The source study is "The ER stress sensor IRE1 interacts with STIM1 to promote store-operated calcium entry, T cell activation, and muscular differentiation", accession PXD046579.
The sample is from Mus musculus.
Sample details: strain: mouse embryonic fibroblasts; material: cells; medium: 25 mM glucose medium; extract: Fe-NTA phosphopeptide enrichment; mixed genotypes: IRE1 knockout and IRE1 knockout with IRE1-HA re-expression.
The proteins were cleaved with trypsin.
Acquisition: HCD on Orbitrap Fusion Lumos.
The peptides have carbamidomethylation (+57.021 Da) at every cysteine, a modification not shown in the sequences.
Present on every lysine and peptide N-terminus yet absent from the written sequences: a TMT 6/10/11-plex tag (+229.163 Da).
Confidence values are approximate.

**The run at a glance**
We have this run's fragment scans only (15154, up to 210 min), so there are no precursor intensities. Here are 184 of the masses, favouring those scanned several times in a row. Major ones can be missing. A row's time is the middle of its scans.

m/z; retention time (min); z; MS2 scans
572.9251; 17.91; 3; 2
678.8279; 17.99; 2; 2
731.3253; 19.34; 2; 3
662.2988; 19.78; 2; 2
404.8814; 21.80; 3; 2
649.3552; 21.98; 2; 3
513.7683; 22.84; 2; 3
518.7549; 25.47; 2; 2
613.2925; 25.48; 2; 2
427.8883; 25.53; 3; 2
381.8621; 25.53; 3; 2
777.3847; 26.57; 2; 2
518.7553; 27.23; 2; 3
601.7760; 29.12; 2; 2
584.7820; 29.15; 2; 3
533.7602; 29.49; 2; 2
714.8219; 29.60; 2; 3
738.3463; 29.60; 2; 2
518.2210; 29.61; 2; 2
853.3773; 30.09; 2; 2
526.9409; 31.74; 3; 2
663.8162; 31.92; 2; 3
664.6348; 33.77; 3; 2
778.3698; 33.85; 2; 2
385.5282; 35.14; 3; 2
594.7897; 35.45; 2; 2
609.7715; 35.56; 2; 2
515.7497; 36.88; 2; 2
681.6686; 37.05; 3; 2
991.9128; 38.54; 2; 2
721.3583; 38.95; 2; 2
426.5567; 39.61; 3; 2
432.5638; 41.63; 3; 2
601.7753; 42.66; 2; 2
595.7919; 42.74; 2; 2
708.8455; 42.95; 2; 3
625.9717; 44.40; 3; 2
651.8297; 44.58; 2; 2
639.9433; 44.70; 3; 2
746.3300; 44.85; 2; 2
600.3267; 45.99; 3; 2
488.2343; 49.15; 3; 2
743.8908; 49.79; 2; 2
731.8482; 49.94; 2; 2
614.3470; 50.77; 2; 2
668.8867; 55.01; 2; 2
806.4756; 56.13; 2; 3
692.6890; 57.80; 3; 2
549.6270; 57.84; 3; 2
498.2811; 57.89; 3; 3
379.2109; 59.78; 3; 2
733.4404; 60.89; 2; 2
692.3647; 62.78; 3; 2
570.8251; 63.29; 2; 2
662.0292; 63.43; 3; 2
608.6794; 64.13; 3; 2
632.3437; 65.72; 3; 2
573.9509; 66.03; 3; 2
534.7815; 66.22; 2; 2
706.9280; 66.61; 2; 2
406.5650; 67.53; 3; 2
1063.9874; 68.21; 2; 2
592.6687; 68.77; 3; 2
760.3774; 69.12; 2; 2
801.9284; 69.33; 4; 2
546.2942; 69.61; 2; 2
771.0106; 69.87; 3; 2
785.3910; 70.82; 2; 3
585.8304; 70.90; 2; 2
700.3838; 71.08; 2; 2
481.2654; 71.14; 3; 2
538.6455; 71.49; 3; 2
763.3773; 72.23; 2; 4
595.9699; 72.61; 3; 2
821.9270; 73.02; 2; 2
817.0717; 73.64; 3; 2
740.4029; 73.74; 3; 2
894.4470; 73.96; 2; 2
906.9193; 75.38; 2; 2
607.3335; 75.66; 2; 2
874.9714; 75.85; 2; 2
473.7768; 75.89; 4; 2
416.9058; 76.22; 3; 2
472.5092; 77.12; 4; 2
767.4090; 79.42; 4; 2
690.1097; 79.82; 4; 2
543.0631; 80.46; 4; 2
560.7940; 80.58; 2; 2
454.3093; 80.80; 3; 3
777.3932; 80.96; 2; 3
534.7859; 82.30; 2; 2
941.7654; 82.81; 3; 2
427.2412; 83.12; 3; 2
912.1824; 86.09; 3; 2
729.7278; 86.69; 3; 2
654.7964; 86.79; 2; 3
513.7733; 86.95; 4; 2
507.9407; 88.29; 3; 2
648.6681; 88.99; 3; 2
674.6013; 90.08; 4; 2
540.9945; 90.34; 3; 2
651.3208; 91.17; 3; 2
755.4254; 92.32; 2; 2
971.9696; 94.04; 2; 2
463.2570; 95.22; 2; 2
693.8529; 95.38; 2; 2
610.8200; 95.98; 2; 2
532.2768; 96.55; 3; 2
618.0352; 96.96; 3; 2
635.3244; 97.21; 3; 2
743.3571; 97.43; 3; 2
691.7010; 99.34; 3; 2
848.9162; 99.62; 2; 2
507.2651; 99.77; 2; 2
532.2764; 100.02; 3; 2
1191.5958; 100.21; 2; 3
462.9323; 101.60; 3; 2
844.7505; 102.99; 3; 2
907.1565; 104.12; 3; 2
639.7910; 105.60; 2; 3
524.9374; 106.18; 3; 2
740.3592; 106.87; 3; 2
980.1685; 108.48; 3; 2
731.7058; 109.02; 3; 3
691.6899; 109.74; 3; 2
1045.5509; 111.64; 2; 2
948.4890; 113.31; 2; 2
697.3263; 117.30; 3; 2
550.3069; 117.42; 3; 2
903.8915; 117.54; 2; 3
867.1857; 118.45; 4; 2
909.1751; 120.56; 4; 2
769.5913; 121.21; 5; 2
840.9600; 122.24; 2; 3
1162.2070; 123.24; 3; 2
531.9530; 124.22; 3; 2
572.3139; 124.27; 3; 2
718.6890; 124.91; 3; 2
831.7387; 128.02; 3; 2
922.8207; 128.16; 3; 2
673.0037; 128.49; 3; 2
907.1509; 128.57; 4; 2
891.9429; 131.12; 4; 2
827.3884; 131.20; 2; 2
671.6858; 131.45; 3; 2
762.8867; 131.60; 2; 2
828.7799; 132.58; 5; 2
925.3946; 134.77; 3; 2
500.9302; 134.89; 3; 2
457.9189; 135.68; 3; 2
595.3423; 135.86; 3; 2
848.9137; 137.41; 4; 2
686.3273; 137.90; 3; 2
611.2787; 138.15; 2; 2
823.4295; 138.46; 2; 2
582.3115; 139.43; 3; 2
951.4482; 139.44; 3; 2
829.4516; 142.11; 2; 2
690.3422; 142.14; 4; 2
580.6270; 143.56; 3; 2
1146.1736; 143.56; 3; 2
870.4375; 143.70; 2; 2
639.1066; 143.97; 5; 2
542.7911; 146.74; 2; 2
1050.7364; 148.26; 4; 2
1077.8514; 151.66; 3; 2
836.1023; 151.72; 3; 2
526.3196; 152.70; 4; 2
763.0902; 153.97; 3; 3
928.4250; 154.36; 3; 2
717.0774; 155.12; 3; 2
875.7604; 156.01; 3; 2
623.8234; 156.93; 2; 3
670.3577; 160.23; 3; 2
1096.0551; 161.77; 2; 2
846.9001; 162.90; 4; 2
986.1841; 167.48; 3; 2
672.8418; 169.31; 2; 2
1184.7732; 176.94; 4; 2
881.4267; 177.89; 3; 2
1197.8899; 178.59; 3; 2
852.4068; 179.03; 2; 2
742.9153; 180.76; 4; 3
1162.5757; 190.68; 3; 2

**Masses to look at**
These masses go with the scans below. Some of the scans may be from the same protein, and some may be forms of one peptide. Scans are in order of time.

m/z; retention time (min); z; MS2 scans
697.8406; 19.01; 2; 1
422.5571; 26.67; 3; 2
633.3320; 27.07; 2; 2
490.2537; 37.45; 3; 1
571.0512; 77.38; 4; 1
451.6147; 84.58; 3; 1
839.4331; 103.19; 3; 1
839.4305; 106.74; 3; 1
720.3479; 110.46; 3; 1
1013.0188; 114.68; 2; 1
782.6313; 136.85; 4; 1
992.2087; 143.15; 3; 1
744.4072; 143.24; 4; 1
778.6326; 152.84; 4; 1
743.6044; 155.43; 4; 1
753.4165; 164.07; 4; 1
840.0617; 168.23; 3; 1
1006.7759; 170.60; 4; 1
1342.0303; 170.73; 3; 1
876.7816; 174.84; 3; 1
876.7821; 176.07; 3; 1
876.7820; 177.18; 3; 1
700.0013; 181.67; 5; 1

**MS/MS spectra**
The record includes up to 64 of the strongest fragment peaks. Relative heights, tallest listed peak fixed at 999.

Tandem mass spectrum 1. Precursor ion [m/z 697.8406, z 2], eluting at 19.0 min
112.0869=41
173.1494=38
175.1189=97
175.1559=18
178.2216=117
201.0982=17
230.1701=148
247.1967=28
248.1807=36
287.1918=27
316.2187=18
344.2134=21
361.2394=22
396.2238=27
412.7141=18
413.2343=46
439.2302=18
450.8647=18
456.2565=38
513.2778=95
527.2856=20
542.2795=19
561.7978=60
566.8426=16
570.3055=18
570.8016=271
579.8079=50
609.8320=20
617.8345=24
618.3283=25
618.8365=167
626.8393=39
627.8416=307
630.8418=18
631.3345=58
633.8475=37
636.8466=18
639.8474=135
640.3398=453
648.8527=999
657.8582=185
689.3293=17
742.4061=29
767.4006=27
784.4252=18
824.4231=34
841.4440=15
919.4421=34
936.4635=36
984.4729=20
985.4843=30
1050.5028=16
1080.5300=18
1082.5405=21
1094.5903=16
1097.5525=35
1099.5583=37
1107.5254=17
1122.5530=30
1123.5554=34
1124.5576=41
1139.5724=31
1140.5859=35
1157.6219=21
Peptide: GGS(+79.97)GGTRGPPSR
Chance of being right: 95%
From: RNA binding motif protein, X-linked-like-1 (Rbmxl1, Q91VM5) (or a close relative)
Assignments: 648.8527 [parent-H3PO4++] | 230.1701 [cleaved tag] | 175.1189 [y1] | 513.2778 [y5] | 561.7978 [b11-H3PO4++] | 413.2343 [b3-H3PO4] | 112.0869 [imm R-NH3] | 456.2565 [y4] | 287.1918 [b1] | 344.2134 [b2] | 316.2187 [a2] | 439.2302 [y4-NH3] | 784.4252 [b7-H3PO4] | 689.3293 [parent-NH3++] | 841.4440 [b8-H3PO4]

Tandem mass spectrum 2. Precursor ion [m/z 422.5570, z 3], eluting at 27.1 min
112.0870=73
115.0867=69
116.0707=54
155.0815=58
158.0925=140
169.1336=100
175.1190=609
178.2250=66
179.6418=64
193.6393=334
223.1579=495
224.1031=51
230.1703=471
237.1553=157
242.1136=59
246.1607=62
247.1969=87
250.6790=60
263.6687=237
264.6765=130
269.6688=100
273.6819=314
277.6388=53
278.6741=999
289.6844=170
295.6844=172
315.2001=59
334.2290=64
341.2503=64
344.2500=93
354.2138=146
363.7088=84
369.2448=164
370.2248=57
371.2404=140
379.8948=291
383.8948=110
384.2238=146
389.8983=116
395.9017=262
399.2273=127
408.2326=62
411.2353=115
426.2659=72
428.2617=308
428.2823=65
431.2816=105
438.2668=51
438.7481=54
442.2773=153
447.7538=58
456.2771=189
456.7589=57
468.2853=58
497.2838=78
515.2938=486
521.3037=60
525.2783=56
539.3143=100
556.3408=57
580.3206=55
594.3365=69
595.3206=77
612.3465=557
Peptide: RST(+79.97)PSGPVR
Chance of being right: 95%
From: RNA binding motif protein, X-linked-like-1 (Rbmxl1, Q91VM5)
Assignments: 278.6741 [b3-H3PO4++] | 175.1190 [y1] | 612.3465 [y6] | 515.2938 [y5] | 230.1703 [cleaved tag] | 193.6393 [b1++] | 428.2617 [y4] | 456.2771 [b2-NH3] | 237.1553 [b2++] | 354.2138 [y3-NH3] | 371.2404 [y3] | 158.0925 [y1-NH3] | 399.2273 [b6-H3PO4++] | 389.8983 [parent-H3PO4+++] | 411.2353 [y4-NH3] | 497.2838 [y5-H2O] | 595.3206 [y6-NH3] | 112.0870 [imm R-NH3] | 594.3365 [y6-H2O] | 242.1136 [int PSG] | 447.7538 [b7-H3PO4++] | 155.0815 [int GP] | 556.3408 [b3-H3PO4] | 224.1031 [int PSG-H2O]

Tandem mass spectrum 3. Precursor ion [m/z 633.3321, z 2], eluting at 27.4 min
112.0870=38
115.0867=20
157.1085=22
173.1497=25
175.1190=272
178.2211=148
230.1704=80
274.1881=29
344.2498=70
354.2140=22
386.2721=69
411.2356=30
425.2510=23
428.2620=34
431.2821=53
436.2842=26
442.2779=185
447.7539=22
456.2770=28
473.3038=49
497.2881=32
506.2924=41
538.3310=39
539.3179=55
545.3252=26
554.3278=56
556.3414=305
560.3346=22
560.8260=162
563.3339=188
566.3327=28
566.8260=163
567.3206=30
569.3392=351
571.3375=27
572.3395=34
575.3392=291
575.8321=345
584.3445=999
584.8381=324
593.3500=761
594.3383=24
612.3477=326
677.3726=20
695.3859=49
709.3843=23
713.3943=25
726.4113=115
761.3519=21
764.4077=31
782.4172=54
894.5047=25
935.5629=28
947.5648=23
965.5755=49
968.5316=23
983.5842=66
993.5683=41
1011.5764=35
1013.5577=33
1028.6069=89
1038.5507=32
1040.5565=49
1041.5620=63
Same neutral mass as scan 2, in a different charge state and at about the same time. Recurring here: that scan's y1, y4 and y6.
Peptide: RST(+79.97)PSGPVR
Chance of being right: 98%
From: RNA binding motif protein, X-linked-like-1 (Rbmxl1, Q91VM5)
Assignments: 584.3445 [parent-H3PO4++] | 612.3477 [y6] | 556.3414 [b3-H3PO4] | 175.1190 [y1] | 230.1704 [cleaved tag] | 386.2721 [b1] | 782.4172 [y8-H3PO4] | 695.3859 [y7-H3PO4] | 473.3038 [b2] | 993.5683 [b8-H3PO4] | 112.0870 [imm R-NH3] | 428.2620 [y4] | 497.2881 [y5-H2O] | 411.2356 [y4-NH3] | 274.1881 [y2] | 456.2770 [b2-NH3] | 894.5047 [b7-H3PO4] | 594.3383 [y6-H2O] | 447.7539 [b7-H3PO4++] | 354.2140 [y3-NH3] | 157.1085 [y1-H2O]

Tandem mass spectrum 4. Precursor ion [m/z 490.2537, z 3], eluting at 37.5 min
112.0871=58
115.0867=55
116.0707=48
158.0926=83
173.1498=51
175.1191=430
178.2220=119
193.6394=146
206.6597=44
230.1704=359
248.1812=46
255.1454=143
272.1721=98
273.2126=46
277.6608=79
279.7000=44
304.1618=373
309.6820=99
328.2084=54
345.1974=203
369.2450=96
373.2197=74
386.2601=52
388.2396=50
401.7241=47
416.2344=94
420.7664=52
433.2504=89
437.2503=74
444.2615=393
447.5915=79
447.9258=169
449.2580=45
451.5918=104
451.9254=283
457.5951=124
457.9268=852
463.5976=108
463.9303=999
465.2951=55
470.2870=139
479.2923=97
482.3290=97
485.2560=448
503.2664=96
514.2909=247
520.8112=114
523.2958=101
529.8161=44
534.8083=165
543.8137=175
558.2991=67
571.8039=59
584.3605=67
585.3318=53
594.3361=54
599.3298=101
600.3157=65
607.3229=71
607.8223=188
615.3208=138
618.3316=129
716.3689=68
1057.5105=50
Peptide: RLSS(+79.97)TGGQTPR
Chance of being right: 65%
Also possible: RLS(+79.97)STGGQTPR (35%)
The doubt is over which residue is modified.
From: Protein IWS1 homolog (Iws1, Q8C1D8)
Assignments under the best match: 175.1191 [y1] | 230.1704 [cleaved tag] | 193.6394 [b1++] | 255.1454 [y2-NH3] | 615.3208 [y6] | 457.5951 [parent-H3PO4+++] | 272.1721 [y2] | 482.3290 [b2-NH3] | 158.0926 [y1-NH3] | 373.2197 [y3] | 716.3689 [y7] | 558.2991 [y5] | 112.0871 [imm R-NH3] | 328.2084 [b4-H3PO4++]

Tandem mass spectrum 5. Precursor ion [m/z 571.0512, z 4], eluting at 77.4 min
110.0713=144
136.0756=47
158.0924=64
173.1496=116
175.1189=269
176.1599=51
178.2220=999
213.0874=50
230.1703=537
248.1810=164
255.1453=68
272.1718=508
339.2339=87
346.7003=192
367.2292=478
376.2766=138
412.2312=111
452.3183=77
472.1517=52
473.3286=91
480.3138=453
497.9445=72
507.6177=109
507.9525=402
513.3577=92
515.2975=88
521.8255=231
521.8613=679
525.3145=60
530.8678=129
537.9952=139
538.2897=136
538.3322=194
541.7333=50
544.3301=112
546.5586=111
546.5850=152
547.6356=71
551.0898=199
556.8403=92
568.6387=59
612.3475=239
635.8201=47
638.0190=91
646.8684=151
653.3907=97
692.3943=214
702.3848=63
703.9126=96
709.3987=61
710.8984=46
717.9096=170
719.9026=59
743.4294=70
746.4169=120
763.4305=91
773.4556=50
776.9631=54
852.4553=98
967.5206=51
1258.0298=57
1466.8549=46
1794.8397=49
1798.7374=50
Peptide: HLPDAQGKEHSLAS(+79.97)PR
Chance of being right: 99%
From: Zinc finger protein 830 (Znf830, Q8R1N0)
Assignments: 230.1703 [cleaved tag] | 272.1718 [y2] | 367.2292 [b1] | 480.3138 [b2] | 175.1189 [y1] | 612.3475 [y6-H3PO4] | 692.3943 [b4] | 346.7003 [b4++] | 717.9096 [b9++] | 646.8684 [y10-H3PO4++] | 110.0713 [imm H] | 746.4169 [y12-H3PO4++] | 544.3301 [int GKE] | 412.2312 [y4-H3PO4] | 546.5586 [parent-H3PO4++++] | 852.4553 [y14-H3PO4++] | 653.3907 [b8++] | 763.4305 [b5] | 339.2339 [a1] | 452.3183 [a2] | 255.1453 [y2-NH3] | 158.0924 [y1-NH3] | 709.3987 [b9-NH3++] | 525.3145 [y5-H3PO4] | 710.8984 [y11-H3PO4++]

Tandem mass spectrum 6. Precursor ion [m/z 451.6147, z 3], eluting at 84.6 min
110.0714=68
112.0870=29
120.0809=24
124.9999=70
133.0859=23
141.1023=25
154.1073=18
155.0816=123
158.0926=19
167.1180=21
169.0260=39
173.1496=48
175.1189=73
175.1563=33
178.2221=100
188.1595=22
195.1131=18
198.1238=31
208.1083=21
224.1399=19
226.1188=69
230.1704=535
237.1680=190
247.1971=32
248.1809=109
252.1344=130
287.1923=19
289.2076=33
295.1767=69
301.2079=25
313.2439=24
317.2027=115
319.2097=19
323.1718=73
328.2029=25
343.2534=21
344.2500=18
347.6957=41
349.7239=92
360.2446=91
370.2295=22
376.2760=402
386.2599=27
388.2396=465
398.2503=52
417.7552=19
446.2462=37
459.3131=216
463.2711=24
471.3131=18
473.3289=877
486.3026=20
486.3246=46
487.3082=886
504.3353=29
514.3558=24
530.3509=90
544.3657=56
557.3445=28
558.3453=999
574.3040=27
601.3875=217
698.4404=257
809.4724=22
Peptide: SAVAPPGAPK
Chance of being right: 99%
From: Eukaryotic peptide chain release factor GTP-binding subunit ERF3A (Gspt1, Q8R050)
Assignments: 558.3453 [b4] | 487.3082 [b3] | 473.3289 [y2] | 230.1704 [cleaved tag] | 388.2396 [b2] | 376.2760 [y1] | 698.4404 [y5] | 601.3875 [y4] | 459.3131 [a3] | 237.1680 [y2++] | 252.1344 [int PPG] | 155.0816 [int PG] | 317.2027 [b1] | 349.7239 [y5++] | 360.2446 [a2] | 530.3509 [a4] | 323.1718 [int APPG] | 226.1188 [int PGA] | 544.3657 [y3] | 398.2503 [y6++] | 289.2076 [a1] | 370.2295 [b2-H2O] | 809.4724 [b7] | 167.1180 [int PP-CO] | 195.1131 [int PP]

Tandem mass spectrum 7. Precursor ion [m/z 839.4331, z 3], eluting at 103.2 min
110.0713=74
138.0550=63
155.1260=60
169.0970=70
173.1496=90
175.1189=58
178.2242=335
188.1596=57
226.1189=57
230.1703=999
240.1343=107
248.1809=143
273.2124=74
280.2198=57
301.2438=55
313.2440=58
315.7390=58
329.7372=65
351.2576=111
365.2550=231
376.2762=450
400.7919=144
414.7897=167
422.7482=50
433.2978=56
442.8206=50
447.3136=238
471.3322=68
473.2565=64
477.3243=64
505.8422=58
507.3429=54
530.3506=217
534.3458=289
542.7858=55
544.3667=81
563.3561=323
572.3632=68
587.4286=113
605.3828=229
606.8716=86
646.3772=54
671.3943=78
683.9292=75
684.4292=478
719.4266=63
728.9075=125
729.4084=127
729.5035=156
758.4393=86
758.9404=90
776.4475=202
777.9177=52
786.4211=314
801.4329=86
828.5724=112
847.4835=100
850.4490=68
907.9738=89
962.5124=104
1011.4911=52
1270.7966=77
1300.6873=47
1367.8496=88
Peptide: KAAVLS(+79.97)DSEDDAGNASAK
Chance of being right: 95%
From: Protein IWS1 homolog (Iws1, Q8C1D8)
Assignments: 230.1703 [cleaved tag] | 376.2762 [y1] | 563.3561 [b7-H3PO4++] | 786.4211 [b11-H3PO4++] | 534.3458 [y3] | 447.3136 [y2] | 365.2550 [b3++] | 605.3828 [y4] | 776.4475 [y6] | 414.7897 [b4++] | 729.5035 [b3] | 729.4084 [b10-H3PO4++ isotope] | 728.9075 [b10-H3PO4++] | 587.4286 [b1] | 828.5724 [b4] | 962.5124 [y8] | 847.4835 [y7] | 758.4393 [y6-H2O] | 606.8716 [b8-H3PO4++] | 671.3943 [b9-H3PO4++] | 850.4490 [b13-H3PO4++] | 471.3322 [b5++] | 329.7372 [b2++] | 719.4266 [y5] | 505.8422 [b6-H3PO4++]

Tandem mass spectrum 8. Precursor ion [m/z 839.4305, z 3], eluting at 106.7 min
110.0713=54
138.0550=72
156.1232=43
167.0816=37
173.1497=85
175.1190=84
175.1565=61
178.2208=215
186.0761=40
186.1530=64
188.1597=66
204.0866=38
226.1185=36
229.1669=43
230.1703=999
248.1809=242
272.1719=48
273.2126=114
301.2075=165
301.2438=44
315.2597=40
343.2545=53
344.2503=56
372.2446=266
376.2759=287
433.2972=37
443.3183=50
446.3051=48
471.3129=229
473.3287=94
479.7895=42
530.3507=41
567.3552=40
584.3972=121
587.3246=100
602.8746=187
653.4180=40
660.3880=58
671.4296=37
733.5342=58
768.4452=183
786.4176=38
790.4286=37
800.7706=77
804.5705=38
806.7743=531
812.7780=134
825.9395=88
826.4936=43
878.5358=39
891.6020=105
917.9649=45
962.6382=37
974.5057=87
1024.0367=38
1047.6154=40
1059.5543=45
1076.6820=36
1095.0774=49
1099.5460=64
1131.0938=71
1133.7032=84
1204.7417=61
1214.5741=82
Peptide: AAVLS(+79.97)DSEDDAGNASAKK
Chance of being right: 60%
Also possible: AAVLSDS(+79.97)EDDAGNASAKK (40%)
The doubt is over which residue is modified.
From: Protein IWS1 homolog (Iws1, Q8C1D8)
Assignments under the best match: 230.1703 [cleaved tag] | 806.7743 [parent-H3PO4+++] | 376.2759 [y1] | 372.2446 [b2] | 471.3129 [b3] | 602.8746 [y8++] | 768.4452 [b6-H3PO4] | 301.2075 [b1] | 584.3972 [b4] | 273.2126 [a1] | 891.6020 [y4] | 825.9395 [y12++] | 974.5057 [y15-H3PO4++] | 1133.7032 [y7] | 1214.5741 [b10-H3PO4] | 1099.5460 [b9-H3PO4] | 1204.7417 [y8] | 660.3880 [y9++] | 733.5342 [y2] | 344.2503 [a2] | 443.3183 [a3] | 446.3051 [y4++] | 1059.5543 [y17-H3PO4++] | 917.9649 [y14-H3PO4++] | 653.4180 [b5-H3PO4] | 567.3552 [y7++] | 804.5705 [y3] | 1024.0367 [y16-H3PO4++] | 962.6382 [y5] | 1076.6820 [y6]

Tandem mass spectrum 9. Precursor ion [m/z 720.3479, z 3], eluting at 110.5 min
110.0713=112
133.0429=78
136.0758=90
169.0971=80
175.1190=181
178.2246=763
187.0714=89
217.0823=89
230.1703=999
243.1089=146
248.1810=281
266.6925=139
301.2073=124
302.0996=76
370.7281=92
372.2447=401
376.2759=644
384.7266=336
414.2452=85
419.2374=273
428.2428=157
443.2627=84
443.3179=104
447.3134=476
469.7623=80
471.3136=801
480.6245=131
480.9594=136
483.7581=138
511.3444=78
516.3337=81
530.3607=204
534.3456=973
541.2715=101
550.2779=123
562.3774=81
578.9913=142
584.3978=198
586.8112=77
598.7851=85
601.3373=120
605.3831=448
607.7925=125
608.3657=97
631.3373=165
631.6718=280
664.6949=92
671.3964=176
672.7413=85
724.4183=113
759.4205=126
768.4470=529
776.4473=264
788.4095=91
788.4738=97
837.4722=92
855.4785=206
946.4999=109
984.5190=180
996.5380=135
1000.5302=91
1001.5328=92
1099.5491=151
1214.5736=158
Compared with scan 7, this peptide measures about 357.26 Da lighter. The peaks in common include scan 7's y1, y2, y3, y4 and y6. Shifted by that mass: that scan's b3 to 372.2447 (b2 here), b4 to 471.3136 (b3 here).
Peptide: AAVLS(+79.97)DSEDDAGNASAK
Chance of being right: 98%
From: Protein IWS1 homolog (Iws1, Q8C1D8)
Assignments: 230.1703 [cleaved tag] | 534.3456 [y3] | 471.3136 [b3] | 376.2759 [y1] | 768.4470 [b6-H3PO4] | 447.3134 [y2] | 605.3831 [y4] | 372.2447 [b2] | 776.4473 [y6] | 855.4785 [b7-H3PO4] | 584.3978 [b4] | 984.5190 [b8-H3PO4] | 1214.5736 [b10-H3PO4] | 1099.5491 [b9-H3PO4] | 243.1089 [int AGN] | 759.4205 [y6-NH3] | 301.2073 [b1] | 443.3179 [a3] | 187.0714 [int DA] | 217.0823 [int SE] | 516.3337 [y3-H2O] | 302.0996 [int DDA]

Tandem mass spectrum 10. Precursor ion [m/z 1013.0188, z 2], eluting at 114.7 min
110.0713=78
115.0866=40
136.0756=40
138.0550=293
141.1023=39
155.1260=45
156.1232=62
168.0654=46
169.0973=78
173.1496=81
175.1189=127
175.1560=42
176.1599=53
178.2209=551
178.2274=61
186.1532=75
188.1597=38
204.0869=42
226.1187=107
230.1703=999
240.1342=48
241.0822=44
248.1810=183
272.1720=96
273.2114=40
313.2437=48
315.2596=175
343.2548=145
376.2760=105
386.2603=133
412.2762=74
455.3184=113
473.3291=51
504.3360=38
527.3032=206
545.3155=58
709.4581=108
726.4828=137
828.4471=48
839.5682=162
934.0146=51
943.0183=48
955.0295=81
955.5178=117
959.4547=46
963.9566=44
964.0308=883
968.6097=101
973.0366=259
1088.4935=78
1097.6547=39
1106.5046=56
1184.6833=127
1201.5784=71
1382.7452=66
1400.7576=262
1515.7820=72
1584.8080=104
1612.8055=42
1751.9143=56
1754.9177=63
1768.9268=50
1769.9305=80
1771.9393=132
Peptide: IS(+79.97)DSESEELPKPR
Chance of being right: 98%
From: Protein IWS1 homolog (Iws1, Q8C1D8)
Assignments: 230.1703 [cleaved tag] | 964.0308 [parent-H3PO4++] | 1400.7576 [y10] | 527.3032 [b3-H3PO4] | 315.2596 [a1] | 839.5682 [y5] | 343.2548 [b1] | 726.4828 [y4] | 175.1189 [y1] | 1184.6833 [y8] | 709.4581 [y4-NH3] | 1584.8080 [y12-H3PO4] | 968.6097 [y6] | 272.1720 [y2] | 1088.4935 [b8-H3PO4] | 412.2762 [b2-H3PO4] | 1515.7820 [y11] | 1201.5784 [b9-H3PO4] | 1382.7452 [y10-H2O] | 828.4471 [b11-H3PO4++] | 959.4547 [b7-H3PO4] | 1097.6547 [y7]

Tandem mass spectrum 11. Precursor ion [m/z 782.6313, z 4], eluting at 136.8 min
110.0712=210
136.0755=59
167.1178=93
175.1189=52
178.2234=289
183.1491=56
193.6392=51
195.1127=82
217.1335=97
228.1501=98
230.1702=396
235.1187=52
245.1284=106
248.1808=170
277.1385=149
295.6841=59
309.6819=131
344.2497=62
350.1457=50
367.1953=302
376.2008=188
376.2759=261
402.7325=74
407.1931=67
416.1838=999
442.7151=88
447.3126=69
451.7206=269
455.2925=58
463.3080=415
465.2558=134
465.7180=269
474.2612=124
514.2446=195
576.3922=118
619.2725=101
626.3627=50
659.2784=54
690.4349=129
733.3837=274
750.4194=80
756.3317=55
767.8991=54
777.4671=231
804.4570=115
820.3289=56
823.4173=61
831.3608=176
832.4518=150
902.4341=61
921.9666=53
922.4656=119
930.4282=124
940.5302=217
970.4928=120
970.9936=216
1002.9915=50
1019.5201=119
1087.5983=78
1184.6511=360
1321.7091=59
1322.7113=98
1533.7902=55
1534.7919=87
Peptide: RS(+79.97)YDVPPPPM(+15.99)EPDHPFYSNISK
Chance of being right: 99%
From: Phosphoglycerate mutase 1 (Pgam1, Q9DBJ1)
Assignments: 416.1838 [b4++] | 463.3080 [y2] | 230.1702 [cleaved tag] | 1184.6511 [y8] | 367.1953 [b4-H3PO4++] | 733.3837 [b4-H3PO4] | 465.7180 [b5++] | 376.2759 [y1] | 777.4671 [y5] | 940.5302 [y6] | 110.0712 [imm H] | 514.2446 [b6++] | 831.3608 [b4] | 832.4518 [b5-H3PO4] | 277.1385 [b2++] | 465.2558 [b6-H3PO4++] | 309.6819 [b3-H3PO4++] | 690.4349 [y4] | 930.4282 [b5] | 576.3922 [y3] | 245.1284 [int PF] | 228.1501 [b2-H3PO4++] | 217.1335 [int PF-CO] | 167.1178 [int PP-CO] | 1534.7919 [y11 isotope] | 195.1127 [int PP] | 1087.5983 [y7] | 902.4341 [a5] | 1321.7091 [y9] | 136.0755 [imm Y] | 455.2925 [b2-H3PO4] | 1533.7902 [y11] | 235.1187 [int HP] | 193.6392 [b1++] | 350.1457 [int PDH]

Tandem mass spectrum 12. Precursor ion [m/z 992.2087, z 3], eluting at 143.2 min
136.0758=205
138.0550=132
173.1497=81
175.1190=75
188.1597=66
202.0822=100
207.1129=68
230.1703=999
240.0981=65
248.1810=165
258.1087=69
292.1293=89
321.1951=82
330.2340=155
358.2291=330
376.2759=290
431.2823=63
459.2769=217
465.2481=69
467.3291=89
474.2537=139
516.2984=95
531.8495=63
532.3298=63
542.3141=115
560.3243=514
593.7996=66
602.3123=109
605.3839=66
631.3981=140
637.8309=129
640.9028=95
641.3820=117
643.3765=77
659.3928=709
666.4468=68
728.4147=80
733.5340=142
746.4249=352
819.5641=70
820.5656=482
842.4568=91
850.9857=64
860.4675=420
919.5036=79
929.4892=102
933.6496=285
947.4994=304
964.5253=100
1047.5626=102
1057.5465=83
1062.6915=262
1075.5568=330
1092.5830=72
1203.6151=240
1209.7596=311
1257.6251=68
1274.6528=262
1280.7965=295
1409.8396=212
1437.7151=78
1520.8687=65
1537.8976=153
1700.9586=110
Peptide: QTTVSNSQQAYQEAFEISKK
Chance of being right: 99%
From: 14-3-3 protein beta/alpha (Ywhab, Q9CQV8)
Assignments: 230.1703 [cleaved tag] | 659.3928 [b4] | 560.3243 [b3] | 820.5656 [y3] | 860.4675 [b6] | 746.4249 [b5] | 358.2291 [b1] | 1075.5568 [b8] | 1209.7596 [y6] | 947.4994 [b7] | 1280.7965 [y7] | 376.2759 [y1] | 933.6496 [y4] | 1062.6915 [y5] | 1274.6528 [b10] | 1203.6151 [b9] | 459.2769 [b2] | 1409.8396 [y8] | 136.0758 [imm Y] | 330.2340 [a1] | 1537.8976 [y9] | 733.5340 [y2] | 631.3981 [a4] | 641.3820 [b4-H2O] | 542.3141 [b3-H2O] | 1700.9586 [y10] | 929.4892 [b7-H2O] | 1047.5626 [a8] | 202.0822 [int SN] | 640.9028 [y7++] | 842.4568 [b6-H2O] | 467.3291 [y4++] | 292.1293 [int YQ] | 1057.5465 [b8-H2O] | 728.4147 [b5-H2O] | 919.5036 [a7] | 1437.7151 [b11] | 258.1087 [int QE] | 1257.6251 [b10-NH3] | 605.3839 [y6++] | 240.0981 [int QE-H2O] | 1520.8687 [y9-NH3] | 850.9857 [y10++] | 532.3298 [a3] | 431.2823 [a2] | 531.8495 [y5++]

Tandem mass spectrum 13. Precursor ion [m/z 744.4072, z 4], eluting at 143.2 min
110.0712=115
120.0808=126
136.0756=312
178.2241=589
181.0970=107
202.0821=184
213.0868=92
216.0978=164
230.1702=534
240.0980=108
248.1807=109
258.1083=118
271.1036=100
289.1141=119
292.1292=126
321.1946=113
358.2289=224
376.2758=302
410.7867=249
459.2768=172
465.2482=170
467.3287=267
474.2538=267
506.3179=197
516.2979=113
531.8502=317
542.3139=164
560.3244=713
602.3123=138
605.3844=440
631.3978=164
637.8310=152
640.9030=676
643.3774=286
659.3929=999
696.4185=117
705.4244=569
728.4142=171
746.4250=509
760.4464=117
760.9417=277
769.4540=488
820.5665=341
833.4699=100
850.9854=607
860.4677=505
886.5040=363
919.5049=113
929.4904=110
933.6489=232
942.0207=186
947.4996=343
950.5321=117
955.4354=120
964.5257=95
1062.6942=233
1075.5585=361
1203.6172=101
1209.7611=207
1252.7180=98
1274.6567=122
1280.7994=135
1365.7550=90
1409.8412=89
Same neutral mass as scan 12, at another charge and at about the same time. Shared peaks include scan 12's y5, y5++, y6, y6++, y7, y7++, y8 and y10++.
Peptide: QTTVSNSQQAYQEAFEISKK
Chance of being right: 99%
From: 14-3-3 protein beta/alpha (Ywhab, Q9CQV8)
Assignments: 659.3929 [b4] | 560.3244 [b3] | 640.9030 [y7++] | 850.9854 [y10++] | 705.4244 [y8++] | 230.1702 [cleaved tag] | 746.4250 [b5] | 860.4677 [b6] | 769.4540 [y9++] | 605.3844 [y6++] | 886.5040 [y11++] | 1075.5585 [b8] | 947.4996 [b7] | 820.5665 [y3] | 531.8502 [y5++] | 136.0756 [imm Y] | 376.2758 [y1] | 760.9417 [y9-NH3++] | 467.3287 [y4++] | 410.7867 [y3++] | 1062.6942 [y5] | 933.6489 [y4] | 358.2289 [b1] | 1209.7611 [y6] | 942.0207 [y12-NH3++] | 202.0821 [int SN] | 459.2768 [b2] | 728.4142 [b5-H2O] | 631.3978 [a4] | 216.0978 [int SQ] | 542.3139 [b3-H2O] | 1280.7994 [y7] | 292.1292 [int YQ] | 120.0808 [imm F] | 1274.6567 [b10] | 289.1141 [int SNS] | 258.1083 [int QE] | 950.5321 [y12++] | 696.4185 [y8-H2O++] | 760.4464 [y9-H2O++] | 919.5049 [a7] | 929.4904 [b7-H2O] | 240.0980 [int QE-H2O] | 1203.6172 [b9] | 271.1036 [int SNS-H2O] | 1409.8412 [y8]

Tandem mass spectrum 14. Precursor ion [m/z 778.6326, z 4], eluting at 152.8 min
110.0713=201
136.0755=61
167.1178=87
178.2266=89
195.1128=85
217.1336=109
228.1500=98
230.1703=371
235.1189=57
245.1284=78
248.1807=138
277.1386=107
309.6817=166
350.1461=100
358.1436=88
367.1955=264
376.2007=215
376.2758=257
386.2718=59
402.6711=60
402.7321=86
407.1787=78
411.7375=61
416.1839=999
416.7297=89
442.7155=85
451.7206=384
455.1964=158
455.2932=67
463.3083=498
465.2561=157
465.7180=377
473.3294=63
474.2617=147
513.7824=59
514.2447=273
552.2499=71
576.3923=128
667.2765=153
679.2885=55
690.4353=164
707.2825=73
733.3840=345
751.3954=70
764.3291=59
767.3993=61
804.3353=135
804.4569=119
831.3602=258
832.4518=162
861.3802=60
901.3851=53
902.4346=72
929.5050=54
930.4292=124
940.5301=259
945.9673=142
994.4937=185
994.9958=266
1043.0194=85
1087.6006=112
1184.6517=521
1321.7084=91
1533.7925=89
Against scan 11, this peptide measures about 15.99 Da lighter. Shared peaks include that scan's y2, y3, y4, y6, y7, y8, y9 and y11.
Peptide: RS(+79.97)YDVPPPPMEPDHPFYSNISK
Chance of being right: 99%
From: Phosphoglycerate mutase 1 (Pgam1, Q9DBJ1)
Assignments: 416.1839 [b4++] | 1184.6517 [y8] | 463.3083 [y2] | 465.7180 [b5++] | 230.1703 [cleaved tag] | 733.3840 [b4-H3PO4] | 514.2447 [b6++] | 994.9958 [y15++ isotope] | 367.1955 [b4-H3PO4++] | 940.5301 [y6] | 831.3602 [b4] | 376.2758 [y1] | 110.0713 [imm H] | 994.4937 [y15++] | 309.6817 [b3-H3PO4++] | 690.4353 [y4] | 832.4518 [b5-H3PO4] | 455.1964 [int PPME] | 465.2561 [b6-H3PO4++] | 667.2765 [int PPMEPD] | 945.9673 [y14++] | 576.3923 [y3] | 930.4292 [b5] | 1087.6006 [y7] | 217.1336 [int PF-CO] | 277.1386 [b2++] | 350.1461 [int PDH] | 228.1500 [b2-H3PO4++] | 1321.7084 [y9] | 1533.7925 [y11] | 416.7297 [b5-H3PO4++] | 358.1436 [int PME] | 167.1178 [int PP-CO] | 195.1128 [int PP] | 1043.0194 [y16++] | 407.1787 [b4-H2O++] | 245.1284 [int PF] | 707.2825 [int PMEPDH] | 902.4346 [a5] | 552.2499 [int PPPME] | 455.2932 [b2-H3PO4] | 136.0755 [imm Y] | 767.3993 [y11++] | 513.7824 [b7-H3PO4++] | 386.2718 [b1] | 235.1189 [int HP] | 929.5050 [b6-H3PO4]

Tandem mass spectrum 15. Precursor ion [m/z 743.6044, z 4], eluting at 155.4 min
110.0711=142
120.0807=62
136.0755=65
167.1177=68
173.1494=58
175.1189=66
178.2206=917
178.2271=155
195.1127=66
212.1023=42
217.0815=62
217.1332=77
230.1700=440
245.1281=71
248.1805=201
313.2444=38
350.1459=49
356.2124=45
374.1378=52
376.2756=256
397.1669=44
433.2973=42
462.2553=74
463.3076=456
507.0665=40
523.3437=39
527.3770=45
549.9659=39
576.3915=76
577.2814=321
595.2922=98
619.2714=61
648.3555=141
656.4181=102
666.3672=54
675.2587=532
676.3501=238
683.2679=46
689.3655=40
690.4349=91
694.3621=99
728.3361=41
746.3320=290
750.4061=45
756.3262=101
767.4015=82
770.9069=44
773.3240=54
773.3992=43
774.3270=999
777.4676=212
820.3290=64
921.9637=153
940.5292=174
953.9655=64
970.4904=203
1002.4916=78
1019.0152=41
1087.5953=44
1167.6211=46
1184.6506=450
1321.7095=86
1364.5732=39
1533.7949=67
Compared with scan 11, the neutral mass is about 156.11 Da lighter. The peaks in common include scan 11's y3, y4, y5, y6, y7, y8, y9 and y11. Shifted by that mass: scan 11's b4 to 675.2587 (b3 here), b5 to 774.3270 (b4 here).
Peptide: S(+79.97)YDVPPPPM(+15.99)EPDHPFYSNISK
Chance of being right: 99%
From: Phosphoglycerate mutase 1 (Pgam1, Q9DBJ1)
Assignments: 774.3270 [b4] | 675.2587 [b3] | 463.3076 [y2] | 1184.6506 [y8] | 230.1700 [cleaved tag] | 577.2814 [b3-H3PO4] | 746.3320 [a4] | 376.2756 [y1] | 676.3501 [b4-H3PO4] | 777.4676 [y5] | 970.4904 [y15-CH4SO++] | 940.5292 [y6] | 921.9637 [y14-CH4SO++] | 110.0711 [imm H] | 690.4349 [y4] | 1321.7095 [y9] | 767.4015 [y11++] | 1002.4916 [y15++] | 217.1332 [int PF-CO] | 576.3915 [y3] | 462.2553 [b2-H3PO4] | 245.1281 [int PF] | 167.1177 [int PP-CO] | 1533.7949 [y11] | 195.1127 [int PP] | 136.0755 [imm Y] | 953.9655 [y14++] | 120.0807 [imm F] | 374.1378 [int PM(+15.99)E] | 350.1459 [int PDH] | 683.2679 [int PPM(+15.99)EPD] | 1167.6211 [y8-NH3] | 1087.5953 [y7] | 397.1669 [b1] | 773.3992 [b5-H3PO4]

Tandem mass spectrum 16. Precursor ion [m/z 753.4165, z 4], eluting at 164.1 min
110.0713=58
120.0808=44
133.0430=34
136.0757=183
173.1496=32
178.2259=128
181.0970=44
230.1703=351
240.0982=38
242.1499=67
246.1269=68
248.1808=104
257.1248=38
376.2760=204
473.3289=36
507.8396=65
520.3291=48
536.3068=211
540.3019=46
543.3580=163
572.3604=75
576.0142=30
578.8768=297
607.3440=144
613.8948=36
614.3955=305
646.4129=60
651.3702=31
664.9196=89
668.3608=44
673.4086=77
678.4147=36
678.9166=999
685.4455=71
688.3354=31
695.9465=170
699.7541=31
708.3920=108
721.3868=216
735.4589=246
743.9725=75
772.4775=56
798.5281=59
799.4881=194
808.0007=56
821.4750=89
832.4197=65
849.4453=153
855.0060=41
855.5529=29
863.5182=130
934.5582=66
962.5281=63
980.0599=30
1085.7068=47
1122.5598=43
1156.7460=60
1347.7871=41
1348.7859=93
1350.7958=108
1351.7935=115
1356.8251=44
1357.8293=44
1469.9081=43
Peptide: IKVSQAAAELQQYCIQNACK
Chance of being right: 99%
From: Guanine nucleotide-binding protein G(I)/G(S)/G(O) subunit gamma-10 (Gng10, Q9CXP8)
Assignments: 678.9166 [b9++] | 230.1703 [cleaved tag] | 614.3955 [b8++] | 578.8768 [b7++] | 735.4589 [b10++] | 721.3868 [y4] | 536.3068 [y2] | 376.2760 [y1] | 799.4881 [b11++] | 136.0757 [imm Y] | 543.3580 [b6++] | 849.4453 [y5] | 607.3440 [y3] | 863.5182 [b12++] | 242.1499 [int LQ] | 507.8396 [b5++] | 832.4197 [y5-NH3] | 962.5281 [y6] | 1156.7460 [b7] | 1085.7068 [b6] | 1357.8293 [b9 isotope] | 1356.8251 [b9] | 1469.9081 [b10] | 1122.5598 [y7] | 855.0060 [b12-NH3++] | 257.1248 [int QQ] | 133.0430 [imm C(cam)]

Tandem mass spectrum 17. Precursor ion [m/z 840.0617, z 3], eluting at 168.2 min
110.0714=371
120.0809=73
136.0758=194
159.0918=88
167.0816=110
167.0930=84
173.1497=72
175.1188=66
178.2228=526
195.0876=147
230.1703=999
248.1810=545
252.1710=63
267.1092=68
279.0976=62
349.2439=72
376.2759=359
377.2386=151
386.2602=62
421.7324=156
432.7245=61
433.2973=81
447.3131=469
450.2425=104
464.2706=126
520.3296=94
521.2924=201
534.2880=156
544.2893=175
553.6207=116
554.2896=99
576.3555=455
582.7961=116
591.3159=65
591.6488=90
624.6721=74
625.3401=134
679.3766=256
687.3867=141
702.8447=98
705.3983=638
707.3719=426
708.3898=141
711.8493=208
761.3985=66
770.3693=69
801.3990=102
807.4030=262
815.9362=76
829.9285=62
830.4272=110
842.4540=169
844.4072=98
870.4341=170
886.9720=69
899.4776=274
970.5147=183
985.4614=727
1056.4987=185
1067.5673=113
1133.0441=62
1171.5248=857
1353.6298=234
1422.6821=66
Peptide: FSGWYDADLS(+79.97)PAGHEEAK
Chance of being right: 99%
From: Phosphoglycerate mutase 1 (Pgam1, Q9DBJ1)
Assignments: 230.1703 [cleaved tag] | 1171.5248 [b8] | 985.4614 [b6] | 705.3983 [y4] | 447.3131 [y2] | 576.3555 [y3] | 707.3719 [b4] | 110.0714 [imm H] | 376.2759 [y1] | 899.4776 [y6] | 807.4030 [parent-H3PO4+++] | 679.3766 [a4] | 1353.6298 [b10-H3PO4] | 521.2924 [b3] | 136.0758 [imm Y] | 1056.4987 [b7] | 970.5147 [y7] | 870.4341 [b5] | 842.4540 [y5] | 534.2880 [y8++] | 421.7324 [y5++] | 377.2386 [b1] | 195.0876 [int GH] | 687.3867 [y4-H2O] | 625.3401 [y10-H3PO4++] | 464.2706 [b2] | 1067.5673 [y8] | 450.2425 [y6++] | 159.0918 [imm W] | 167.0930 [int GH-CO] | 120.0809 [imm F] | 349.2439 [a1] | 267.1092 [int HE] | 279.0976 [int YD]

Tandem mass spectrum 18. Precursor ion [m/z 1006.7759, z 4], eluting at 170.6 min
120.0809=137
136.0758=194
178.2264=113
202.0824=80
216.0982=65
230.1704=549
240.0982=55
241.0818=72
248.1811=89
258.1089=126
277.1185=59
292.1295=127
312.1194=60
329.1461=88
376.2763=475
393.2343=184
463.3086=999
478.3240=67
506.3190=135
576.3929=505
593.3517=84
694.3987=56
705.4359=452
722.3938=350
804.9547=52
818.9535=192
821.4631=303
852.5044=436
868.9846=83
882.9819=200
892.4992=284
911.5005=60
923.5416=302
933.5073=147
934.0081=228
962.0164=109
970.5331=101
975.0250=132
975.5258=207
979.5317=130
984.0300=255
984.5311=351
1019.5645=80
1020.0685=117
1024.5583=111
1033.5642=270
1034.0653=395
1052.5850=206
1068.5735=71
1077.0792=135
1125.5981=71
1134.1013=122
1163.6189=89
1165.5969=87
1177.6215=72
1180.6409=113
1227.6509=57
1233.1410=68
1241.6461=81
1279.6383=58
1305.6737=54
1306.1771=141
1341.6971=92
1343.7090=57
Peptide: YLSEVASGENKQTTVSNSQQAYQEAFEISK
Chance of being right: 99%
From: 14-3-3 protein beta/alpha (Ywhab, Q9CQV8)
Assignments: 463.3086 [y2] | 230.1704 [cleaved tag] | 576.3929 [y3] | 376.2763 [y1] | 705.4359 [y4] | 852.5044 [y5] | 1034.0653 [b15++ isotope] | 984.5311 [b14++ isotope] | 722.3938 [b4] | 821.4631 [b5] | 923.5416 [y6] | 892.4992 [b6] | 1033.5642 [b15++] | 984.0300 [b14++] | 934.0081 [b13++ isotope] | 975.5258 [b14-NH3++] | 1052.5850 [y7] | 882.9819 [b12++] | 136.0758 [imm Y] | 818.9535 [b11++] | 393.2343 [b1] | 933.5073 [b13++] | 1306.1771 [b20++ isotope] | 120.0809 [imm F] | 1077.0792 [b16++] | 506.3190 [b2] | 975.0250 [b14-H2O++] | 979.5317 [b7] | 292.1295 [int YQ] | 258.1089 [int QE] | 1134.1013 [b17++] | 1180.6409 [y8] | 1024.5583 [b15-H2O++] | 1163.6189 [y8-NH3] | 329.1461 [int QEA] | 1165.5969 [b9] | 593.3517 [b3] | 1241.6461 [b19++] | 202.0824 [int SN] | 1177.6215 [b18++] | 1125.5981 [b17-NH3++] | 1068.5735 [b16-NH3++] | 1233.1410 [b19-NH3++] | 478.3240 [a2] | 216.0982 [int SQ] | 277.1185 [int FE] | 1279.6383 [b10] | 1343.7090 [y9] | 694.3987 [a4] | 240.0982 [int QE-H2O] | 1305.6737 [b20++]

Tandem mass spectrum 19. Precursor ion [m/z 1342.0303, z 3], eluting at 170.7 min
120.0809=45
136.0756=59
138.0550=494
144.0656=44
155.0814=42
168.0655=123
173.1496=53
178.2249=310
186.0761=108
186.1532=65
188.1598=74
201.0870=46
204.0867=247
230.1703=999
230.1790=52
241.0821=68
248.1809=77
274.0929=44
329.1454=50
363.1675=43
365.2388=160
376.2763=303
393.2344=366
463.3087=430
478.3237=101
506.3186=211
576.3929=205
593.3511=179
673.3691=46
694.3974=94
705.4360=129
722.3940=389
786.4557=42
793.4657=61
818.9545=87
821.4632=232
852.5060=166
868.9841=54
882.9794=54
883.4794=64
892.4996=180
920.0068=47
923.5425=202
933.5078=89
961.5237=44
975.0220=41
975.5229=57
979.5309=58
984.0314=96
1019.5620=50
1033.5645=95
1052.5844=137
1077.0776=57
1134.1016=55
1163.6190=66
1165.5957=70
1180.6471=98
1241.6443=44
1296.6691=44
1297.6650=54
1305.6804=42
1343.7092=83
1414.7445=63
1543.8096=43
Same neutral mass as scan 18, at another charge and at about the same time. Recurring here: scan 18's y2, y3, y4, y5, y6, y7, y8 and y9.
Peptide: YLSEVASGENKQTTVSNSQQAYQEAFEISK
Chance of being right: 99%
From: 14-3-3 protein beta/alpha (Ywhab, Q9CQV8)
Assignments: 230.1703 [cleaved tag] | 463.3087 [y2] | 722.3940 [b4] | 393.2344 [b1] | 376.2763 [y1] | 821.4632 [b5] | 506.3186 [b2] | 576.3929 [y3] | 923.5425 [y6] | 892.4996 [b6] | 593.3511 [b3] | 852.5060 [y5] | 365.2388 [a1] | 1052.5844 [y7] | 705.4360 [y4] | 478.3237 [a2] | 1180.6471 [y8] | 984.0314 [b14++] | 1033.5645 [b15++] | 694.3974 [a4] | 933.5078 [b13++] | 818.9545 [b11++] | 1343.7092 [y9] | 1165.5957 [b9] | 1163.6190 [y8-NH3] | 883.4794 [b12++ isotope] | 1414.7445 [y10] | 793.4657 [a5] | 136.0756 [imm Y] | 979.5309 [b7] | 975.5229 [b14-NH3++] | 1077.0776 [b16++] | 1134.1016 [b17++] | 882.9794 [b12++] | 329.1454 [int QEA] | 201.0870 [int EA] | 120.0809 [imm F] | 961.5237 [b7-H2O] | 1296.6691 [b20-H2O++] | 1241.6443 [b19++] | 363.1675 [int QAY] | 1305.6804 [b20++] | 975.0220 [b14-H2O++]

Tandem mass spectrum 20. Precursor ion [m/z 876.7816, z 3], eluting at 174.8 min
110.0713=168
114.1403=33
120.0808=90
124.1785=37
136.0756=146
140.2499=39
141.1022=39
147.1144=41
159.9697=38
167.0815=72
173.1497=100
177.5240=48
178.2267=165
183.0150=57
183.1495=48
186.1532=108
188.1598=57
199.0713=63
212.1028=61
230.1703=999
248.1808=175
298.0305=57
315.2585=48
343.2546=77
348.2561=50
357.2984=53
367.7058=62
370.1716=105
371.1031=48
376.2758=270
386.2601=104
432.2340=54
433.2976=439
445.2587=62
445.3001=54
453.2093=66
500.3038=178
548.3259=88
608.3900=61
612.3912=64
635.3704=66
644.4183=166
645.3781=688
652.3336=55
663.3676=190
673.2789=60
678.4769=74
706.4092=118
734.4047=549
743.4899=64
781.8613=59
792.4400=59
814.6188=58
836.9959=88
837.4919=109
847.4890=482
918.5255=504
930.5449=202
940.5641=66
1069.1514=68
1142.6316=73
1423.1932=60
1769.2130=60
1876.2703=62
Peptide: GVNYALAPGSQTSDLS(+79.97)LPDGK
Chance of being right: 90%
From: H-2 class I histocompatibility antigen, K-D alpha chain (H2-K1, P01902)
Assignments: 230.1703 [cleaved tag] | 645.3781 [y4] | 734.4047 [b5] | 918.5255 [b7] | 847.4890 [b6] | 433.2976 [y2] | 376.2758 [y1] | 663.3676 [b4] | 500.3038 [b3] | 136.0756 [imm Y] | 706.4092 [a5] | 370.1716 [int PGSQ] | 386.2601 [b2] | 548.3259 [y3] | 1142.6316 [y9-H3PO4] | 940.5641 [y7-H3PO4] | 635.3704 [a4]

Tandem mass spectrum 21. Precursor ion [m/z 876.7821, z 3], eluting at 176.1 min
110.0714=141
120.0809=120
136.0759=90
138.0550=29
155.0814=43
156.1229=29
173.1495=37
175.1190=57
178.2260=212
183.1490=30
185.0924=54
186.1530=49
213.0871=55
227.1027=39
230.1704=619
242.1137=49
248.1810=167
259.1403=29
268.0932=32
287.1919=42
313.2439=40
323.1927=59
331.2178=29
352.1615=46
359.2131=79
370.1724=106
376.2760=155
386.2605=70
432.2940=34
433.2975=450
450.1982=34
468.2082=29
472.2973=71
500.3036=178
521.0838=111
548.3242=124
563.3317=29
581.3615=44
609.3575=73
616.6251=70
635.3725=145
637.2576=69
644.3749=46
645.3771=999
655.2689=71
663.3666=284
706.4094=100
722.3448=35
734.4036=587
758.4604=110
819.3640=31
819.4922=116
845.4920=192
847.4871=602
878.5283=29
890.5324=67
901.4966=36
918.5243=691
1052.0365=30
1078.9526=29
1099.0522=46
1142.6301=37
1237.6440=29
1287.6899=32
Same precursor as scan 20. A modification may sit on another residue here, which would move the fragments between the two sites. Recurring here: scan 20's b4, b5, b6, b7, y1, y2, y3 and y4.
Peptide: GVNYALAPGSQTS(+79.97)DLSLPDGK
Chance of being right: 70%
Also possible: GVNYALAPGSQT(+79.97)SDLSLPDGK (20%); GVNYALAPGS(+79.97)QTSDLSLPDGK (5%)
The doubt is over which residue is modified.
From: H-2 class I histocompatibility antigen, K-D alpha chain (H2-K1, P01902)
Assignments under the best match: 645.3771 [y4] | 918.5243 [b7] | 230.1704 [cleaved tag] | 847.4871 [b6] | 734.4036 [b5] | 433.2975 [y2] | 663.3666 [b4] | 845.4920 [y6] | 500.3036 [b3] | 376.2760 [y1] | 635.3725 [a4] | 548.3242 [y3] | 819.4922 [a6] | 758.4604 [y5] | 370.1724 [int PGSQ] | 706.4094 [a5] | 136.0759 [imm Y] | 386.2605 [b2] | 890.5324 [a7] | 323.1927 [y4++] | 213.0871 [int PD] | 185.0924 [int PD-CO] | 242.1137 [int PGS] | 155.0814 [int PG] | 287.1919 [b1] | 1142.6301 [y9-H3PO4] | 901.4966 [b7-NH3] | 1287.6899 [b11]

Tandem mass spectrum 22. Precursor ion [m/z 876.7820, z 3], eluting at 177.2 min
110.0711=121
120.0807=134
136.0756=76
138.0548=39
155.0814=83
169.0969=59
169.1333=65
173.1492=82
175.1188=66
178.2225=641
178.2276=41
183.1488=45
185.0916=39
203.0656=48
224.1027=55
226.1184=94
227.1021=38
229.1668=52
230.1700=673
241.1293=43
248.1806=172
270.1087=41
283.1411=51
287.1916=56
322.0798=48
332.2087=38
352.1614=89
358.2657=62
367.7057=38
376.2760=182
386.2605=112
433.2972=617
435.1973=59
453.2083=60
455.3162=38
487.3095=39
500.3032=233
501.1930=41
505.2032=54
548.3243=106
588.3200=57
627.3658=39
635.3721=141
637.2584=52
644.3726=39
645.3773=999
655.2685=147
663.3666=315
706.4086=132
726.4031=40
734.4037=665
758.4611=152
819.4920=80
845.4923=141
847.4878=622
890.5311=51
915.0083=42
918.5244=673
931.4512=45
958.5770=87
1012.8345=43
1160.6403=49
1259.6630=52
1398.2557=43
The same precursor as scan 20, but 2 min later. A modification may sit on another residue here, which would move the fragments between the two sites. The peaks in common include scan 20's b4, b5, b6, b7, y1, y2, y3 and y4.
Peptide: GVNYALAPGS(+79.97)QTSDLSLPDGK
Chance of being right: 75%
Also possible: GVNYALAPGSQT(+79.97)SDLSLPDGK (20%)
The doubt is over which residue is modified.
From: H-2 class I histocompatibility antigen, K-D alpha chain (H2-K1, P01902)
Assignments under the best match: 645.3773 [y4] | 230.1700 [cleaved tag] | 918.5244 [b7] | 734.4037 [b5] | 847.4878 [b6] | 433.2972 [y2] | 663.3666 [b4] | 500.3032 [b3] | 376.2760 [y1] | 758.4611 [y5] | 845.4923 [y6] | 635.3721 [a4] | 706.4086 [a5] | 386.2605 [b2] | 548.3243 [y3] | 226.1184 [int APG] | 958.5770 [y7] | 155.0814 [int PG] | 819.4920 [a6] | 136.0756 [imm Y] | 358.2657 [a2] | 169.0969 [int AP] | 287.1916 [b1] | 890.5311 [a7] | 1160.6403 [y9] | 322.0798 [int PGS(+79.97)] | 203.0656 [int SD] | 270.1087 [int PDG] | 627.3658 [y4-H2O]

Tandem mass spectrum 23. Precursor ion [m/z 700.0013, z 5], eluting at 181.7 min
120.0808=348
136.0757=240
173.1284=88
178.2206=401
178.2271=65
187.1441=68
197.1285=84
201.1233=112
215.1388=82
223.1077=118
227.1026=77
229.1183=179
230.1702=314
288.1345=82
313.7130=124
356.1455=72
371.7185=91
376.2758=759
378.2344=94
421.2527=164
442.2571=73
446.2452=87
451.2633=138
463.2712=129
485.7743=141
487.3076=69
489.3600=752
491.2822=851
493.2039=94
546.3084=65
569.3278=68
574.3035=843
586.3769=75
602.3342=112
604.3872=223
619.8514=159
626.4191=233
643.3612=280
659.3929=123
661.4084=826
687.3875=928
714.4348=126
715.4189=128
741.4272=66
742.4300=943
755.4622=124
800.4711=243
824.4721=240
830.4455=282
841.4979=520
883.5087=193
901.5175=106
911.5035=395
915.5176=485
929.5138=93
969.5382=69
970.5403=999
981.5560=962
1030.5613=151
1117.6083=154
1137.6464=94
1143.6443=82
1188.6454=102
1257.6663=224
Peptide: DTQLITVDEKLDITTLTGVPEEHIK
Chance of being right: 99%
From: NADH dehydrogenase [ubiquinone] iron-sulfur protein 4, mitochondrial (Ndufs4, Q9CXZ1)
Assignments: 981.5560 [y6] | 687.3875 [b4] | 491.2822 [y6++] | 574.3035 [b3] | 376.2758 [y1] | 489.3600 [y2] | 915.5176 [b12++] | 230.1702 [cleaved tag] | 800.4711 [b5] | 626.4191 [y3] | 883.5087 [b6-H2O] | 229.1183 [int LD] | 619.8514 [y9++] | 451.2633 [y10+++] | 715.4189 [int DEKL] | 313.7130 [y3++] | 755.4622 [y4] | 659.3929 [a4] | 201.1233 [int TV] | 602.3342 [int DEK] | 901.5175 [b6] | 493.2039 [int PEEH] | 378.2344 [y4++] | 1137.6464 [y8] | 173.1284 [int TV-CO] | 446.2452 [b2] | 197.1285 [int VP] | 215.1388 [int IT] | 227.1026 [int PE] | 586.3769 [int KLD] | 356.1455 [int PEE] | 487.3076 [int EK] | 569.3278 [y8++] | 187.1441 [int IT-CO] | 546.3084 [a3]
Looks chimeric with: LNEGVVEFASYGDLK [z=3] - 604.3872 [y3] | 643.3612 [b4] | 661.4084 [y4] | 742.4300 [b5] | 824.4721 [y5] | 841.4979 [b6] | 911.5035 [y6] | 970.5403 [b7] | 1117.6083 [b8] | 1188.6454 [b9]

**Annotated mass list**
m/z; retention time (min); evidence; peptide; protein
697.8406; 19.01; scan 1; GGS(+79.97)GGTRGPPSR; Rbmxl1 (or a close relative)
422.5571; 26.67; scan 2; RST(+79.97)PSGPVR; Rbmxl1
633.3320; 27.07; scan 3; RST(+79.97)PSGPVR; Rbmxl1
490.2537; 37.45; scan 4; RLSS(+79.97)TGGQTPR (site uncertain); Iws1
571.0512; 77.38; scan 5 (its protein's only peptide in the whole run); HLPDAQGKEHSLAS(+79.97)PR; Znf830 (rests on one peptide)
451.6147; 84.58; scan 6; SAVAPPGAPK; Gspt1
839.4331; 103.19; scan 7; KAAVLS(+79.97)DSEDDAGNASAK; Iws1
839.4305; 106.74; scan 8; AAVLS(+79.97)DSEDDAGNASAKK (site uncertain); Iws1
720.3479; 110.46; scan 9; AAVLS(+79.97)DSEDDAGNASAK; Iws1
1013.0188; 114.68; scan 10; IS(+79.97)DSESEELPKPR; Iws1
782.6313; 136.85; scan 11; RS(+79.97)YDVPPPPM(+15.99)EPDHPFYSNISK; Pgam1
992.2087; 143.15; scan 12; QTTVSNSQQAYQEAFEISKK; Ywhab
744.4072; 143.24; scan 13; QTTVSNSQQAYQEAFEISKK; Ywhab
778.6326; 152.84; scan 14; RS(+79.97)YDVPPPPMEPDHPFYSNISK; Pgam1
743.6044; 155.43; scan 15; S(+79.97)YDVPPPPM(+15.99)EPDHPFYSNISK; Pgam1
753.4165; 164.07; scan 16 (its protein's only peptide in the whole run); IKVSQAAAELQQYCIQNACK; Gng10 (rests on one peptide)
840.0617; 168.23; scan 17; FSGWYDADLS(+79.97)PAGHEEAK; Pgam1
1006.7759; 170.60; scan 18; YLSEVASGENKQTTVSNSQQAYQEAFEISK; Ywhab
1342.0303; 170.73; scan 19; YLSEVASGENKQTTVSNSQQAYQEAFEISK; Ywhab
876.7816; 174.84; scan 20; GVNYALAPGSQTSDLS(+79.97)LPDGK; H2-K1
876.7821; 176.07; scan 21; GVNYALAPGSQTS(+79.97)DLSLPDGK (site uncertain); H2-K1
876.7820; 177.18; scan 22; GVNYALAPGS(+79.97)QTSDLSLPDGK (site uncertain); H2-K1
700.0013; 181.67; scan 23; DTQLITVDEKLDITTLTGVPEEHIK; Ndufs4

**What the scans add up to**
- Scans 1, 2 and 3: 2 peptides of RNA binding motif protein, X-linked-like-1 (Rbmxl1, Q91VM5). These scans cover residues 111-122 and 161-169 of its 388 residues. 1 of the peptides could also come from a close relative.
- Scans 4, 7, 8, 9 and 10: 5 peptides of Protein IWS1 homolog (Iws1, Q8C1D8). These scans cover residues 182-194, 338-356 and 664-674 of its 766 residues.
- Scans 11, 14, 15 and 17: 3 peptides of Phosphoglycerate mutase 1 (Pgam1, Q9DBJ1). These scans cover residues 22-39 and 117-138 of its 254 residues.
- Scans 12, 13, 18 and 19: 2 peptides of 14-3-3 protein beta/alpha (Ywhab, Q9CQV8). These scans cover residues 130-160 of its 246 residues.